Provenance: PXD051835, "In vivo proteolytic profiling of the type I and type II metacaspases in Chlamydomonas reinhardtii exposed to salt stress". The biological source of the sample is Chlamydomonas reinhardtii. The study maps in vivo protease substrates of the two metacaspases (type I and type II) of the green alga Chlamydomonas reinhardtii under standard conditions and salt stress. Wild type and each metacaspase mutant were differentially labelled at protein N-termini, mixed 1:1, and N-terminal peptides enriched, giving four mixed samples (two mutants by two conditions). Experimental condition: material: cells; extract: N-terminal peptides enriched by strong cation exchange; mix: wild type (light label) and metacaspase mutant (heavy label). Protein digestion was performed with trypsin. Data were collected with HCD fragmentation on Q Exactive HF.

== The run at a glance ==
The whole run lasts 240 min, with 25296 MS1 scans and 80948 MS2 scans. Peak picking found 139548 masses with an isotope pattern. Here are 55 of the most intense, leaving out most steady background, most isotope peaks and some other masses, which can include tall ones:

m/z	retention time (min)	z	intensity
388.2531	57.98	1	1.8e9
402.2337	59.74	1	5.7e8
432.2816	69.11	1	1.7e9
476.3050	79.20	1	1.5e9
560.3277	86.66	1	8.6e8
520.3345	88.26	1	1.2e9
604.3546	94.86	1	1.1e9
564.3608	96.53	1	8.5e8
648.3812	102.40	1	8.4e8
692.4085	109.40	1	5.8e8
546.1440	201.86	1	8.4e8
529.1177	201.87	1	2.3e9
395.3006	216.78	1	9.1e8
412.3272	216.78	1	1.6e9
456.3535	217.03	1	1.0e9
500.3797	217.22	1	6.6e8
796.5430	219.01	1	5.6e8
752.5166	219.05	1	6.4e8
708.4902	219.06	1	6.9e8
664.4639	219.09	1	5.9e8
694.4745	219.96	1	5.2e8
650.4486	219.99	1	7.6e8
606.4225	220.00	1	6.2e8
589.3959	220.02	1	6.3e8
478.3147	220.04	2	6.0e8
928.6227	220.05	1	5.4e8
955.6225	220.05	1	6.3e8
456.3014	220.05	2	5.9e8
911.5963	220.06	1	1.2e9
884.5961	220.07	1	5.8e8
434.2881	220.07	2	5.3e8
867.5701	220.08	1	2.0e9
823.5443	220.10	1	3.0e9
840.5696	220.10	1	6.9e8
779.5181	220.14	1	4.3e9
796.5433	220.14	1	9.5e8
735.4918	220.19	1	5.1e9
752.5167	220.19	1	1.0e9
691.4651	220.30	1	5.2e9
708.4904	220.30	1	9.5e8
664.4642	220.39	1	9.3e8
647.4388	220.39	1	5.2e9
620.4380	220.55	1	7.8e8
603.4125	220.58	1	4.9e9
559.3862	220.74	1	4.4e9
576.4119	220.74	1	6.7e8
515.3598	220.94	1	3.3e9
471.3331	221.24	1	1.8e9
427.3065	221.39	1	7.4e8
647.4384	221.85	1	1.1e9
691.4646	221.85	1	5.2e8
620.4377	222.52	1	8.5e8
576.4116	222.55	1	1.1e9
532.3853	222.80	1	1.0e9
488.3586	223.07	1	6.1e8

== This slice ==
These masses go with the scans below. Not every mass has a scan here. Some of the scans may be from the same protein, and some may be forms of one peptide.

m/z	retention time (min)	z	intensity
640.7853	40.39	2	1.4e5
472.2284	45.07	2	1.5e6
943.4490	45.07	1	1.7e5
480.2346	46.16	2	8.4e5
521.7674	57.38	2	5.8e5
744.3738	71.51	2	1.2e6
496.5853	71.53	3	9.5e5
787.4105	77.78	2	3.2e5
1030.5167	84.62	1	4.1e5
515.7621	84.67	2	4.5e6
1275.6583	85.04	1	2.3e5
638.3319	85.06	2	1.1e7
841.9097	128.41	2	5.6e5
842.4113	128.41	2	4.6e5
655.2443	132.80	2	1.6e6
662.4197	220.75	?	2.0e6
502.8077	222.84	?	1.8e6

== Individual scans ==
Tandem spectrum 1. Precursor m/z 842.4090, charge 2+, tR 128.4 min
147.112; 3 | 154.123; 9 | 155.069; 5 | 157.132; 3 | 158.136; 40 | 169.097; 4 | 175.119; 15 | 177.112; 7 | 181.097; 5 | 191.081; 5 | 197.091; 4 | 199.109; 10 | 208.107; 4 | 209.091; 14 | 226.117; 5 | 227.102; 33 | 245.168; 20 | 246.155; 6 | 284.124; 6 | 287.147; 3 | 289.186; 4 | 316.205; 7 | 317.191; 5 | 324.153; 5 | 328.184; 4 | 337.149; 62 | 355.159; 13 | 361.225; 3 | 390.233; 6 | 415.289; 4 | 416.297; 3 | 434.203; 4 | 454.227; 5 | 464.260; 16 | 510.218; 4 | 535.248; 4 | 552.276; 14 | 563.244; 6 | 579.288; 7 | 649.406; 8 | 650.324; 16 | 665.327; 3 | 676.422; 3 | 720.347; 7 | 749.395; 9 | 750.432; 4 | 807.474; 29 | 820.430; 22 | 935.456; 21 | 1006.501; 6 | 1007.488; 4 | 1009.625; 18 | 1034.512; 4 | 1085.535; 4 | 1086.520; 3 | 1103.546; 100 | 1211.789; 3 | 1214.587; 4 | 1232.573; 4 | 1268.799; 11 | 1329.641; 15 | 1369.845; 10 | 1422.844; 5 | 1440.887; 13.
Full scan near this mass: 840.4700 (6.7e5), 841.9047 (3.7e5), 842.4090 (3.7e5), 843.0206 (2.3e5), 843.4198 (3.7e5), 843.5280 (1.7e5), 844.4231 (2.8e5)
Annotated peaks: 175.119 -> y1 +R, 246.155 -> y2 +A, 317.191 -> y3 +A, 464.260 -> y4 +F, 579.288 -> y5 +D, 650.324 -> y6 +A, 749.395 -> y7 +V, 820.430 -> y8 +A, 935.456 -> y9 +D, 1006.501 -> y10 +A, 1103.546 -> y11 +P, 552.276 -> y11 2+, 1329.641 -> y13 +PE, 665.327 -> y13 2+, 227.102 -> b2 +Q[Deamidated]P, 355.159 -> b3 +Q, 1085.535 -> y11-H2O, 1086.520 -> y11-NH3, 1214.587 -> y12-H2O, 720.347 -> y14-H2O 2+, 209.091 -> b2-H2O, 337.149 -> b3-H2O, 434.203 -> b4-H2O, 563.244 -> b5-H2O, 199.109 -> a2, 169.097 -> int PA, 226.117 -> int PQ, 284.124 -> int PAD, 324.153 -> int PEP, 454.227 -> int PADAV, 510.218 -> int PEPAD
Rank 1: Q[Deamidated]PQPEPADAVADFAAR - 80% / QPQ[Deamidated]PEPADAVADFAAR - 10% / QPQPEPADAVADFAAR as its M+1 isotope - 10%
Protein: ABC transporter domain-containing protein (CHLRE_02g095200v5, A8I2H7)

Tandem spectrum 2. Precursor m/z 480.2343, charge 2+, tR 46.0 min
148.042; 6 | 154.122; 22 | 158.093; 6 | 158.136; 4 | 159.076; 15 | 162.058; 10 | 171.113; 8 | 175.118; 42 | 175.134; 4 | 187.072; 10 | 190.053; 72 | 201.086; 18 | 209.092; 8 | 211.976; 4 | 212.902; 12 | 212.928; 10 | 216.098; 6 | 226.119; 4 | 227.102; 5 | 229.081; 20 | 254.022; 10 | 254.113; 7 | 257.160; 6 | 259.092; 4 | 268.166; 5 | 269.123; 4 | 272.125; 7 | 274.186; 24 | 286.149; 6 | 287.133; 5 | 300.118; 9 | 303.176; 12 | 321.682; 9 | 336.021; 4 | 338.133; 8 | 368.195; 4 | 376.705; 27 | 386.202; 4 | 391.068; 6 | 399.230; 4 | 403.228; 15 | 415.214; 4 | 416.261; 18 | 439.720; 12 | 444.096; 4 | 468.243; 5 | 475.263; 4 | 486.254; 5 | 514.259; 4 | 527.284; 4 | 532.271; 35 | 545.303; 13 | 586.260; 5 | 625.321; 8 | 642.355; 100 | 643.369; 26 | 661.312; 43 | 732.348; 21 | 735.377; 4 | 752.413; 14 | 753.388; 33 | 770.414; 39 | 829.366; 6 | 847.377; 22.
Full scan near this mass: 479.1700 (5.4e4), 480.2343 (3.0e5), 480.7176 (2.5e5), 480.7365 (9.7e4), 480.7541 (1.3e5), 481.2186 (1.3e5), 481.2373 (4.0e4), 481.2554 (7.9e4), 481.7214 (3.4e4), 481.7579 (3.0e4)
Annotated peaks: 175.118 -> y1 +R, 303.176 -> y2 +Q, 416.261 -> y3 +L, 545.303 -> y4 +E, 642.355 -> y5 +P, 321.682 -> y5 2+, 770.414 -> y6 +Q, 190.053 -> b1 +[Acetyl]-M[Oxidation], 158.093 -> y1-NH3, 286.149 -> y2-NH3, 399.230 -> y3-NH3, 753.388 -> y6-NH3, 376.705 -> y6-H2O 2+, 254.113 -> b2-CH4SO, 162.058 -> a1, 209.092 -> int PE-H2O, 226.119 -> int QP, 227.102 -> int PE, 468.243 -> int QPEL
Rank 1: [Acetyl]-M[Oxidation]QPELQR - 99%
Protein: Uncharacterized protein (CHLRE_11g480551v5, A0A2K3D8P9)

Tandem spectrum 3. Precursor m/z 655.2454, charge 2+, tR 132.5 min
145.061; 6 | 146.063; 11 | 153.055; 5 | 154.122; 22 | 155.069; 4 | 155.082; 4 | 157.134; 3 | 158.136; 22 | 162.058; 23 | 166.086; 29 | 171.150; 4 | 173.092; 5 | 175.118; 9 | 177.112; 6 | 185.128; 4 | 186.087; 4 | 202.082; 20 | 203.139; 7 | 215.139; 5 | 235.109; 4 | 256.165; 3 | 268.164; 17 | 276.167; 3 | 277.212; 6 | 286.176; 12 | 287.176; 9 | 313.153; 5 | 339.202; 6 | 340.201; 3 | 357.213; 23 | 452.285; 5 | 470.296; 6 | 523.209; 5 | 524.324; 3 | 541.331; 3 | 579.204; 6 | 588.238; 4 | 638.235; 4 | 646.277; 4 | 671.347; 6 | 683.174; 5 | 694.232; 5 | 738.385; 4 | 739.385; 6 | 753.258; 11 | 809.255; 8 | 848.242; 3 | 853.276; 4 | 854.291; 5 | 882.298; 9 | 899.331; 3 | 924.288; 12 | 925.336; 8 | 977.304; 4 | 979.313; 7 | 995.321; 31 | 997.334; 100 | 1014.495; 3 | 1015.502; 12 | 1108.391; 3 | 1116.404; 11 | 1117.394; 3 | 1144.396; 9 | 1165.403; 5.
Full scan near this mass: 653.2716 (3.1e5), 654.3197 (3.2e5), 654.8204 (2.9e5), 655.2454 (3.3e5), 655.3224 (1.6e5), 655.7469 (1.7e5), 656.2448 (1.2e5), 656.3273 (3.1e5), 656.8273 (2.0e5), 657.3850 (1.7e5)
Annotated peaks: 166.086 -> y1 +F, 313.153 -> y2 +F, 924.288 -> y7, 995.321 -> y8 +A, 1108.391 -> y9 +L, 145.061 -> b2 +SG, 202.082 -> b3 +G, 523.209 -> b6 +LAD[Cation:Na], 638.235 -> b7 +D, 753.258 -> b8 +D, 882.298 -> b9 +E, 997.334 -> b10 +D, 1144.396 -> b11 +F, 977.304 -> y8-H2O, 979.313 -> b10-H2O, 1116.404 -> a11, 157.134 -> int LA-CO, 185.128 -> int LA
Rank 1: SGGLADDDEDFF with a sodium ion in place of a proton (+21.982 Da); the site is not settled - 90%
Protein: Uncharacterized protein (CHLRE_10g452450v5, A0A2K3DB95)

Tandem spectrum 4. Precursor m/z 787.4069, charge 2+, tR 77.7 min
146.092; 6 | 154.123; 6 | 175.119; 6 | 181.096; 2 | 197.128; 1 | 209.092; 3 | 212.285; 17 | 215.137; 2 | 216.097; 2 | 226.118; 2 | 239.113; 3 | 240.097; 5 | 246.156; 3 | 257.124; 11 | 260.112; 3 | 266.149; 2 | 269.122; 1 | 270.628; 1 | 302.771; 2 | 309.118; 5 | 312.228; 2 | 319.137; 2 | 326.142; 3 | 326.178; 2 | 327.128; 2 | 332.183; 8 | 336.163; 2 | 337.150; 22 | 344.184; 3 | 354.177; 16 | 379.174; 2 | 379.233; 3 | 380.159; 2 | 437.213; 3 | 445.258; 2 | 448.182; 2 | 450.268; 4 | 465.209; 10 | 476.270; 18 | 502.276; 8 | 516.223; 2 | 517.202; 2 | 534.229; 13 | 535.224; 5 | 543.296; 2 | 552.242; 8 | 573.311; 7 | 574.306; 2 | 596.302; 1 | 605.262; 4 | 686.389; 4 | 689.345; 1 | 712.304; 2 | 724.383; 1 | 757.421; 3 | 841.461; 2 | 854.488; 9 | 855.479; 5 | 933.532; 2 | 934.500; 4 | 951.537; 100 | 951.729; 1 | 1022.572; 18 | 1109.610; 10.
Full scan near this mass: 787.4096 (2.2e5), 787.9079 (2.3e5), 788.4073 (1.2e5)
Annotated peaks: 175.119 -> y1 +R, 246.156 -> y2 +A, 445.258 -> y4 +AQ, 502.276 -> y5 +G, 573.311 -> y6 +A, 686.389 -> y7 +L, 757.421 -> y8 +A, 854.488 -> y9 +P, 951.537 -> y10 +P, 476.270 -> y10 2+, 1022.572 -> y11 +A, 1109.610 -> y12 +S, 209.092 -> b2 +[Gln->pyro-Glu]-QP, 337.150 -> b3 +Q, 465.209 -> b4 +Q, 552.242 -> b5 +S, 934.500 -> y10-NH3, 319.137 -> b3-H2O, 448.182 -> b4-NH3, 534.229 -> b5-H2O, 605.262 -> b6-H2O, 181.096 -> a2, 437.213 -> a4, 216.097 -> int QS, 226.118 -> int PQ, 257.124 -> int QQ, 266.149 -> int APP, 354.177 -> int PQQ, 379.233 -> int PPAL, 450.268 -> int PPALA
Rank 1: [Gln->pyro-Glu]-QPQQSAPPALAGAQAR - 99%
Protein: Uncharacterized protein (CHLRE_01g048000v5, A0A2K3E7U8)

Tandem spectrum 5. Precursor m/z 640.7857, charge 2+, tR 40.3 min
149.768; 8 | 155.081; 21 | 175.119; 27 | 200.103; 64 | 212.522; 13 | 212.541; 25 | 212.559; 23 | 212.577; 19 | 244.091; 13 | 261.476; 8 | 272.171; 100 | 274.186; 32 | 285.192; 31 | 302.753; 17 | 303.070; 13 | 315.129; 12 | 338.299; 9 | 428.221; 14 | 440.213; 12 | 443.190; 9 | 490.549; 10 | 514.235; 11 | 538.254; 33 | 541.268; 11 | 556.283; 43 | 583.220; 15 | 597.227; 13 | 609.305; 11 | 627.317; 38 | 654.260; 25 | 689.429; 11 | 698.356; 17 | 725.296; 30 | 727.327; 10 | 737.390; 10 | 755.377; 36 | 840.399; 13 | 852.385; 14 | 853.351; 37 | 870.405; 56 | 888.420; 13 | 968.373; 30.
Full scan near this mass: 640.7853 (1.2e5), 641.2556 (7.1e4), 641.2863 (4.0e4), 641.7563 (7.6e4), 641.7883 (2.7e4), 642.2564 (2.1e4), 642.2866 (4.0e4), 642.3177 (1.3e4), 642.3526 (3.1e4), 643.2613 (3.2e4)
Annotated peaks: 175.119 -> y1 +R, 272.171 -> y2 +P, 583.220 -> y5 +GSS[Phospho], 654.260 -> y6 +A, 725.296 -> y7 +A, 853.351 -> y9 +GA, 968.373 -> y10 +D, 200.103 -> b3 +AGA, 428.221 -> b5 +LD, 556.283 -> b7 +GA, 627.317 -> b8 +A, 698.356 -> b9 +A, 755.377 -> b10 +G, 870.405 -> y10-H3PO4, 538.254 -> b7-H2O, 609.305 -> b8-H2O, 244.091 -> int DGA, 315.129 -> int DGAA
Rank 1: AGALDGAAAGSS[Phospho]PR - 60%
Protein: Uncharacterized protein (CHLRE_11g480551v5, A0A2K3D8P9), if the peptide is right

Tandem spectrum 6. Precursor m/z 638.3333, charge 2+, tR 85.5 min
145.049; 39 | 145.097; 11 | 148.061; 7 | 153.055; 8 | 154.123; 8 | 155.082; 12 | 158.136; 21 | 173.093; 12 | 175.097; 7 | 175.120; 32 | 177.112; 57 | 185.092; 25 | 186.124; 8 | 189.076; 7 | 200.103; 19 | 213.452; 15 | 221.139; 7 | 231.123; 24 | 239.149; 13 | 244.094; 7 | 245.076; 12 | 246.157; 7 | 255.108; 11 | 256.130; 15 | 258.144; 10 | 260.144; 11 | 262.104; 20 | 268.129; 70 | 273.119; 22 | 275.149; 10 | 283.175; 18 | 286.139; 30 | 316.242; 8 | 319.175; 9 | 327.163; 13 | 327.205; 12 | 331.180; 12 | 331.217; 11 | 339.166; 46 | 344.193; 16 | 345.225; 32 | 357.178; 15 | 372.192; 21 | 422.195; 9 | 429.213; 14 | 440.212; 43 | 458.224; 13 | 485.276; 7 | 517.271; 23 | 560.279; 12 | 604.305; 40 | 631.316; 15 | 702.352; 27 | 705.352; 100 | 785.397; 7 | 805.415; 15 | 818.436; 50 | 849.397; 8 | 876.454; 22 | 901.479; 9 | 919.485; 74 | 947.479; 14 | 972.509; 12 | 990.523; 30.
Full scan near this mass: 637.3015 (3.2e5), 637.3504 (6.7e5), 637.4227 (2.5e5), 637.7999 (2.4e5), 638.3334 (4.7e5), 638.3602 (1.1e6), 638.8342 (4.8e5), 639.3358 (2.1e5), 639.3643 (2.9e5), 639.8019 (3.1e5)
Annotated peaks: 175.120 -> y1 +R, 246.157 -> y2 +A, 345.225 -> y3 +V, 517.271 -> y5 +GD, 604.305 -> y6 +S, 705.352 -> y7 +T, 818.436 -> y8 +L, 919.485 -> y9 +T, 990.523 -> y10 +A, 185.092 -> b2 +[Acetyl]-AA, 286.139 -> b3 +T, 357.178 -> b4 +A, 458.224 -> b5 +T, 901.479 -> y9-H2O, 972.509 -> y10-H2O, 268.129 -> b3-H2O, 339.166 -> b4-H2O, 440.212 -> b5-H2O, 258.144 -> a3, 145.097 -> int AT-CO, 155.082 -> int AT-H2O, 173.093 -> int AT
Rank 1: [Acetyl]-AATATLTSGDVAR - 99%
Protein: Replication protein A subunit (CHLRE_16g651000v5, A8J9G7)

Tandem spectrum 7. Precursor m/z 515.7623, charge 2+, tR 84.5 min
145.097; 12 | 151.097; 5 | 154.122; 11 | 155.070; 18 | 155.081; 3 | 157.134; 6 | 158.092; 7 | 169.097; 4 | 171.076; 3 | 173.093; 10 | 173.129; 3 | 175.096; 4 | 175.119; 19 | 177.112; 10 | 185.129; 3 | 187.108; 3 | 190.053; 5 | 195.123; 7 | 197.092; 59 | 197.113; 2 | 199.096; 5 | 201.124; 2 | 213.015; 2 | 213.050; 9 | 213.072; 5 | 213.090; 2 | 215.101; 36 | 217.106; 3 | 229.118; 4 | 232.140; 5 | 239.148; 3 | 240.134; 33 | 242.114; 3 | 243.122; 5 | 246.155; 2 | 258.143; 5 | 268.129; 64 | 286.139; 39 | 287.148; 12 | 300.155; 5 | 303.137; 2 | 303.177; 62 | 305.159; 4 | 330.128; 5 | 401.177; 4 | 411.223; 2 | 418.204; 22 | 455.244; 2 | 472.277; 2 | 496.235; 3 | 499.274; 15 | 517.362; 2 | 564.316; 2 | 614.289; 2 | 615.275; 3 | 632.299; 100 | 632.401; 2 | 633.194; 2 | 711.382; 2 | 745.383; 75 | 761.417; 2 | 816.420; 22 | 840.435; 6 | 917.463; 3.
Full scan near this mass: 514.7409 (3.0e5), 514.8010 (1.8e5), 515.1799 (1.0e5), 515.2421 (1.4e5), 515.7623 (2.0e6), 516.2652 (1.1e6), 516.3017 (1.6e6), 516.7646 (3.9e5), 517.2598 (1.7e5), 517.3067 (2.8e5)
Annotated peaks: 175.119 -> y1 +R, 232.140 -> y2 +G, 303.177 -> y3 +A, 418.204 -> y4 +D, 632.299 -> y6 +DV, 745.383 -> y7 +L, 816.420 -> y8 +A, 917.463 -> y9 +T, 215.101 -> b2 +[Acetyl]-AT, 286.139 -> b3 +A, 158.092 -> y1-NH3, 401.177 -> y4-NH3, 614.289 -> y6-H2O, 615.275 -> y6-NH3, 197.092 -> b2-H2O, 268.129 -> b3-H2O, 496.235 -> b5-H2O, 187.108 -> a2, 258.143 -> a3, 145.097 -> int TA-CO, 155.081 -> int TA-H2O, 157.134 -> int AL-CO, 173.093 -> int TA, 185.129 -> int AL, 201.124 -> int LD-CO, 229.118 -> int LD, 300.155 -> int ALD, 330.128 -> int DVD
Rank 1: [Acetyl]-ATALDVDAGR - 99%
Protein: Uncharacterized protein (CHLRE_16g691500v5, A8JBG1)

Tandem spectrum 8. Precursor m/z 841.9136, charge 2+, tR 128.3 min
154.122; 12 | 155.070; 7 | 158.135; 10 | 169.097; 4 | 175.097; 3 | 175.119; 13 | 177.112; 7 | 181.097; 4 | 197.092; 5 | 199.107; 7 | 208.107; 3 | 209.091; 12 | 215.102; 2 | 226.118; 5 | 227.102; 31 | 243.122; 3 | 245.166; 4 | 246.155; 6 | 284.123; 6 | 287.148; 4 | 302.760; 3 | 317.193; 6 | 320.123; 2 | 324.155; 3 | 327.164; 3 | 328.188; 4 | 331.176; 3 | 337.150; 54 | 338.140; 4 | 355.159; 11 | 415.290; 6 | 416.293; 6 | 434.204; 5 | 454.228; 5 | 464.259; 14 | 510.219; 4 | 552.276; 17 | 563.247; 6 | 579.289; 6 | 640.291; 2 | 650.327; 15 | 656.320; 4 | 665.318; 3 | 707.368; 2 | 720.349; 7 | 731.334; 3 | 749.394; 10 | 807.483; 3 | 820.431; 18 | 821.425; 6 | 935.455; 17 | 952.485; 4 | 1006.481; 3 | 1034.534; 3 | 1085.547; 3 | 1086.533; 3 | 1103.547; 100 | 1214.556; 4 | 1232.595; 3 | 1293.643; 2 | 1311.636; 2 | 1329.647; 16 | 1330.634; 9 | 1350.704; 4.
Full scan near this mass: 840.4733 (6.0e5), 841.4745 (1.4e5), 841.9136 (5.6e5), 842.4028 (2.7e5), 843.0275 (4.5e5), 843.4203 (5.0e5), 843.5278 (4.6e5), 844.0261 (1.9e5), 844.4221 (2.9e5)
Annotated peaks: 175.119 -> y1 +R, 246.155 -> y2 +A, 317.193 -> y3 +A, 464.259 -> y4 +F, 579.289 -> y5 +D, 650.327 -> y6 +A, 749.394 -> y7 +V, 820.431 -> y8 +A, 935.455 -> y9 +D, 1006.481 -> y10 +A, 1103.547 -> y11 +P, 552.276 -> y11 2+, 1232.595 -> y12 +E, 1329.647 -> y13 +P, 665.318 -> y13 2+, 226.118 -> b2 +QP, 1085.547 -> y11-H2O, 1311.636 -> y13-H2O, 656.320 -> y13-H2O 2+, 720.349 -> y14-H2O 2+, 208.107 -> b2-H2O, 209.091 -> b2-NH3, 337.150 -> b3-NH3, 434.204 -> b4-NH3, 563.247 -> b5-NH3, 731.334 -> b7-NH3, 1086.533 -> b11-H2O, 169.097 -> int PA, 199.107 -> int PE-CO, 227.102 -> int PE, 284.123 -> int PAD, 324.155 -> int PEP, 355.159 -> int QPE, 454.228 -> int PADAV, 510.219 -> int PEPAD
Rank 1: QPQPEPADAVADFAAR - 99%
Protein: ABC transporter domain-containing protein (CHLRE_02g095200v5, A8I2H7)

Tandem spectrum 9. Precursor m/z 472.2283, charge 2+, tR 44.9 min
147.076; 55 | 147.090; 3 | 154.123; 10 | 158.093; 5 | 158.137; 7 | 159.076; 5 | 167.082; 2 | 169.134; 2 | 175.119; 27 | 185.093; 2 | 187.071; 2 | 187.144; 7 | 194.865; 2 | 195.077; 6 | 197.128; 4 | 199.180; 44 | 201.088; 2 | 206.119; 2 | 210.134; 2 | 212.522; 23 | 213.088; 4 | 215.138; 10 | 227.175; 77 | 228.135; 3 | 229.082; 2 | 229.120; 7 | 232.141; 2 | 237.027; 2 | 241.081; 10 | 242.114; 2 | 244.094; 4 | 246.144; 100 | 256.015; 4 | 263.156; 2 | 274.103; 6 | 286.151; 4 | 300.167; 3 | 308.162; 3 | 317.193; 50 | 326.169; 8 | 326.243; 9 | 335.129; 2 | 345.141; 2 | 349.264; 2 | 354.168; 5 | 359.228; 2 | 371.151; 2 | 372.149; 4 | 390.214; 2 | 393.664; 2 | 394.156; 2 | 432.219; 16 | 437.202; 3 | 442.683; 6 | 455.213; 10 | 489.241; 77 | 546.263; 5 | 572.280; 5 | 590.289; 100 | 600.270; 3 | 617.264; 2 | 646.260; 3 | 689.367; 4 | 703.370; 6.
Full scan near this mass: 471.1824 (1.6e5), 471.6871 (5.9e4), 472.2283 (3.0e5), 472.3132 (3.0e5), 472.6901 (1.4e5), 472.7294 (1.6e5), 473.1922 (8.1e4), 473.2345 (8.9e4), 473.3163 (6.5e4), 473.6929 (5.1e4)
Annotated peaks: 175.119 -> y1 +R, 317.193 -> y3 +AA, 432.219 -> y4 +D, 489.241 -> y5 +G, 590.289 -> y6 +T, 703.370 -> y7 +I, 241.081 -> b2 +[Gln->pyro-Glu]-QE, 354.168 -> b3 +I, 455.213 -> b4 +T, 158.093 -> y1-NH3, 300.167 -> y3-NH3, 572.280 -> y6-H2O, 437.202 -> b4-H2O, 213.088 -> a2, 326.169 -> a3, 159.076 -> int TG, 187.071 -> int DA, 187.144 -> int IT-CO, 197.128 -> int IT-H2O, 215.138 -> int IT, 244.094 -> int GDA, 274.103 -> int TGD, 345.141 -> int TGDA
Rank 1: [Gln->pyro-Glu]-QEITGDAAR - 99%
Protein: Uncharacterized protein (CHLRE_06g263250v5, A0A2K3DMT2)

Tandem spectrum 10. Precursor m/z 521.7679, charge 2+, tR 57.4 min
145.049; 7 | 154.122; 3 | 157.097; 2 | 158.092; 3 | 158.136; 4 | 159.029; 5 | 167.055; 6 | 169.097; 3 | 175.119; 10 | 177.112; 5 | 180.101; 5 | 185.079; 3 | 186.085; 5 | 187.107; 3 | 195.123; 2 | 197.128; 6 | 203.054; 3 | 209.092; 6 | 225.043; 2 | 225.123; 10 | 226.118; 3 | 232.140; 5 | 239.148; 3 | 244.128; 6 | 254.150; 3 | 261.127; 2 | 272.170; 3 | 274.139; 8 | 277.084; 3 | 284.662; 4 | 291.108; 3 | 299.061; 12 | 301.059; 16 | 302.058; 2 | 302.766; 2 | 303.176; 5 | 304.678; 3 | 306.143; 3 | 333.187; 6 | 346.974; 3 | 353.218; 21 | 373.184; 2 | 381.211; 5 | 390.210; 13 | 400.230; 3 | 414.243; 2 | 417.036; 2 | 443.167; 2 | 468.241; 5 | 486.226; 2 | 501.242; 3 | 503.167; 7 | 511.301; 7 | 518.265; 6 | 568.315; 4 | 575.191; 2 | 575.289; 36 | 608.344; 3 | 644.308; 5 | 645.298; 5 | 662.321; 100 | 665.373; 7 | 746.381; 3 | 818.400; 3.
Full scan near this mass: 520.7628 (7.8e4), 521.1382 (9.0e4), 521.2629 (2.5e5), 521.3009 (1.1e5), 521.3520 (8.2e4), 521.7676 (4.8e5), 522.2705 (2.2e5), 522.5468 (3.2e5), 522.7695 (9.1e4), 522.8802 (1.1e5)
Annotated peaks: 175.119 -> y1 +R, 232.140 -> y2 +G, 303.176 -> y3 +A, 390.210 -> y4 +S, 518.265 -> y5 +Q, 575.289 -> y6 +G, 662.321 -> y7 +S, 818.400 -> y9 +GV, 225.123 -> b2 +[Gln->pyro-Glu]-QL, 381.211 -> b4 +GV, 468.241 -> b5 +S, 158.092 -> y1-NH3, 373.184 -> y4-NH3, 501.242 -> y5-NH3, 644.308 -> y7-H2O, 645.298 -> y7-NH3, 197.128 -> a2, 254.150 -> a3, 353.218 -> a4, 157.097 -> int GV, 169.097 -> int VS-H2O, 186.085 -> int GQ, 187.107 -> int VS, 226.118 -> int GVS-H2O, 244.128 -> int GVS
Rank 1: [Gln->pyro-Glu]-QLGVSGQSAGR - 99%
Protein: Uncharacterized protein (CHLRE_07g321250v5, A0A2K3DJ26)

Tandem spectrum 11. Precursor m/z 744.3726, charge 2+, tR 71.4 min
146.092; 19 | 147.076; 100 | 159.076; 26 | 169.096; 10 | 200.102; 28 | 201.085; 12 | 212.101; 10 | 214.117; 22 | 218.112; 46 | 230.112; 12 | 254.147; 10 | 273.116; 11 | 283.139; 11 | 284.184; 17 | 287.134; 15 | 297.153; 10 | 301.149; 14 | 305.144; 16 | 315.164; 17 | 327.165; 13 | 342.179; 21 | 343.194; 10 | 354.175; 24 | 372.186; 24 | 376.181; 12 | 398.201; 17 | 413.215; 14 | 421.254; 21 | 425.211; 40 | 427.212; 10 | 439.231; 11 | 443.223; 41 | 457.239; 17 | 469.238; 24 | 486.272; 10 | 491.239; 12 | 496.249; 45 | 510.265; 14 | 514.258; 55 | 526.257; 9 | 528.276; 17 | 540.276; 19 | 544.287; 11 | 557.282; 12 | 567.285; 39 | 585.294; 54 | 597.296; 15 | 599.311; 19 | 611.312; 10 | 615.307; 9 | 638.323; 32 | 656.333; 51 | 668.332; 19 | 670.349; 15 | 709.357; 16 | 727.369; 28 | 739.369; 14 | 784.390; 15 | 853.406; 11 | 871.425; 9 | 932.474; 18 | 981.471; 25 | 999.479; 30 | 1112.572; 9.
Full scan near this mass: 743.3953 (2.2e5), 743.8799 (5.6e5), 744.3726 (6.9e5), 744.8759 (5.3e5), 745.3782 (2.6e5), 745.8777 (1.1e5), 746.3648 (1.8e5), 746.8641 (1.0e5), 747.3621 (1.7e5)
Annotated peaks: 147.076 -> y1 +Q, 218.112 -> y2 +A, 305.144 -> y3 +S, 376.181 -> y4 +A, 214.117 -> b3 +AAA, 315.164 -> b4 +T, 372.186 -> b5 +G, 443.223 -> b6 +A, 514.258 -> b7 +A, 585.294 -> b8 +A, 656.333 -> b9 +A, 727.369 -> b10 +A, 784.390 -> b11 +G, 871.425 -> b12 +S, 999.479 -> b13 +Q, 1112.572 -> b14 +L, 200.102 -> y2-H2O, 201.085 -> y2-NH3, 287.134 -> y3-H2O, 599.311 -> y6-H2O, 297.153 -> b4-H2O, 354.175 -> b5-H2O, 425.211 -> b6-H2O, 496.249 -> b7-H2O, 567.285 -> b8-H2O, 638.323 -> b9-H2O, 709.357 -> b10-H2O, 853.406 -> b12-H2O, 981.471 -> b13-H2O, 159.076 -> int TG, 212.101 -> int ATG-H2O, 230.112 -> int ATG, 273.116 -> int GSQ, 301.149 -> int AATG, 343.194 -> int LASA
Rank 1: AAATGAAAAAGSQLASAQ - 99%
Protein: Uncharacterized protein (CHLRE_06g263250v5, A0A2K3DMT2)

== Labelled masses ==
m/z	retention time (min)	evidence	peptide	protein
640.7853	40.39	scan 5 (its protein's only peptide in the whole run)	AGALDGAAAGSS[Phospho]PR (uncertain)	Uncharacterized protein (A0A2K3D8P9), if the peptide is right (rests on one peptide)
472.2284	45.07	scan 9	[Gln->pyro-Glu]-QEITGDAAR	Uncharacterized protein (A0A2K3DMT2)
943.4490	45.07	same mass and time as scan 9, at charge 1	[Gln->pyro-Glu]-QEITGDAAR	Uncharacterized protein (A0A2K3DMT2)
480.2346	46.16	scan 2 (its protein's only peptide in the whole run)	[Acetyl]-M[Oxidation]QPELQR	Uncharacterized protein (A0A2K3D8P9) (rests on one peptide)
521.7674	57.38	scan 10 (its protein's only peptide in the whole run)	[Gln->pyro-Glu]-QLGVSGQSAGR	Uncharacterized protein (A0A2K3DJ26) (rests on one peptide)
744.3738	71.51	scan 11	AAATGAAAAAGSQLASAQ	Uncharacterized protein (A0A2K3DMT2)
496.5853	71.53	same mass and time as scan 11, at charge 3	AAATGAAAAAGSQLASAQ	Uncharacterized protein (A0A2K3DMT2)
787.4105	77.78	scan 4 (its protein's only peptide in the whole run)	[Gln->pyro-Glu]-QPQQSAPPALAGAQAR	Uncharacterized protein (A0A2K3E7U8) (rests on one peptide)
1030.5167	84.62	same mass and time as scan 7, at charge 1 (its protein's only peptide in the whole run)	[Acetyl]-ATALDVDAGR	Uncharacterized protein (A8JBG1) (rests on one peptide)
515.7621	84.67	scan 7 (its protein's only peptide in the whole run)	[Acetyl]-ATALDVDAGR	Uncharacterized protein (A8JBG1) (rests on one peptide)
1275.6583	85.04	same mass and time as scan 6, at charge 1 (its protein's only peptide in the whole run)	[Acetyl]-AATATLTSGDVAR	Replication protein A subunit (A8J9G7) (rests on one peptide)
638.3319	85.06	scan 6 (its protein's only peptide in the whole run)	[Acetyl]-AATATLTSGDVAR	Replication protein A subunit (A8J9G7) (rests on one peptide)
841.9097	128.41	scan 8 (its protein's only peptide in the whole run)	QPQPEPADAVADFAAR	ABC transporter domain-containing protein (A8I2H7) (rests on one peptide)
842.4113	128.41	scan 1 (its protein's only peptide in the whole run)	Q[Deamidated]PQPEPADAVADFAAR (modification uncertain)	ABC transporter domain-containing protein (A8I2H7) (rests on one peptide)
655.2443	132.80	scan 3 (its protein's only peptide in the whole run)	SGGLADDDEDFF, carrying a sodium ion in place of a proton (+21.982 Da) at an undetermined site	Uncharacterized protein (A0A2K3DB95) (rests on one peptide)
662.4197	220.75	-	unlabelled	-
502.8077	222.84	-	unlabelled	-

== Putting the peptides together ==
- Scans 9 and 11: 2 peptides of Uncharacterized protein (CHLRE_06g263250v5, A0A2K3DMT2). These scans cover residues 156-173 and 2897-2905 of its 3721 residues.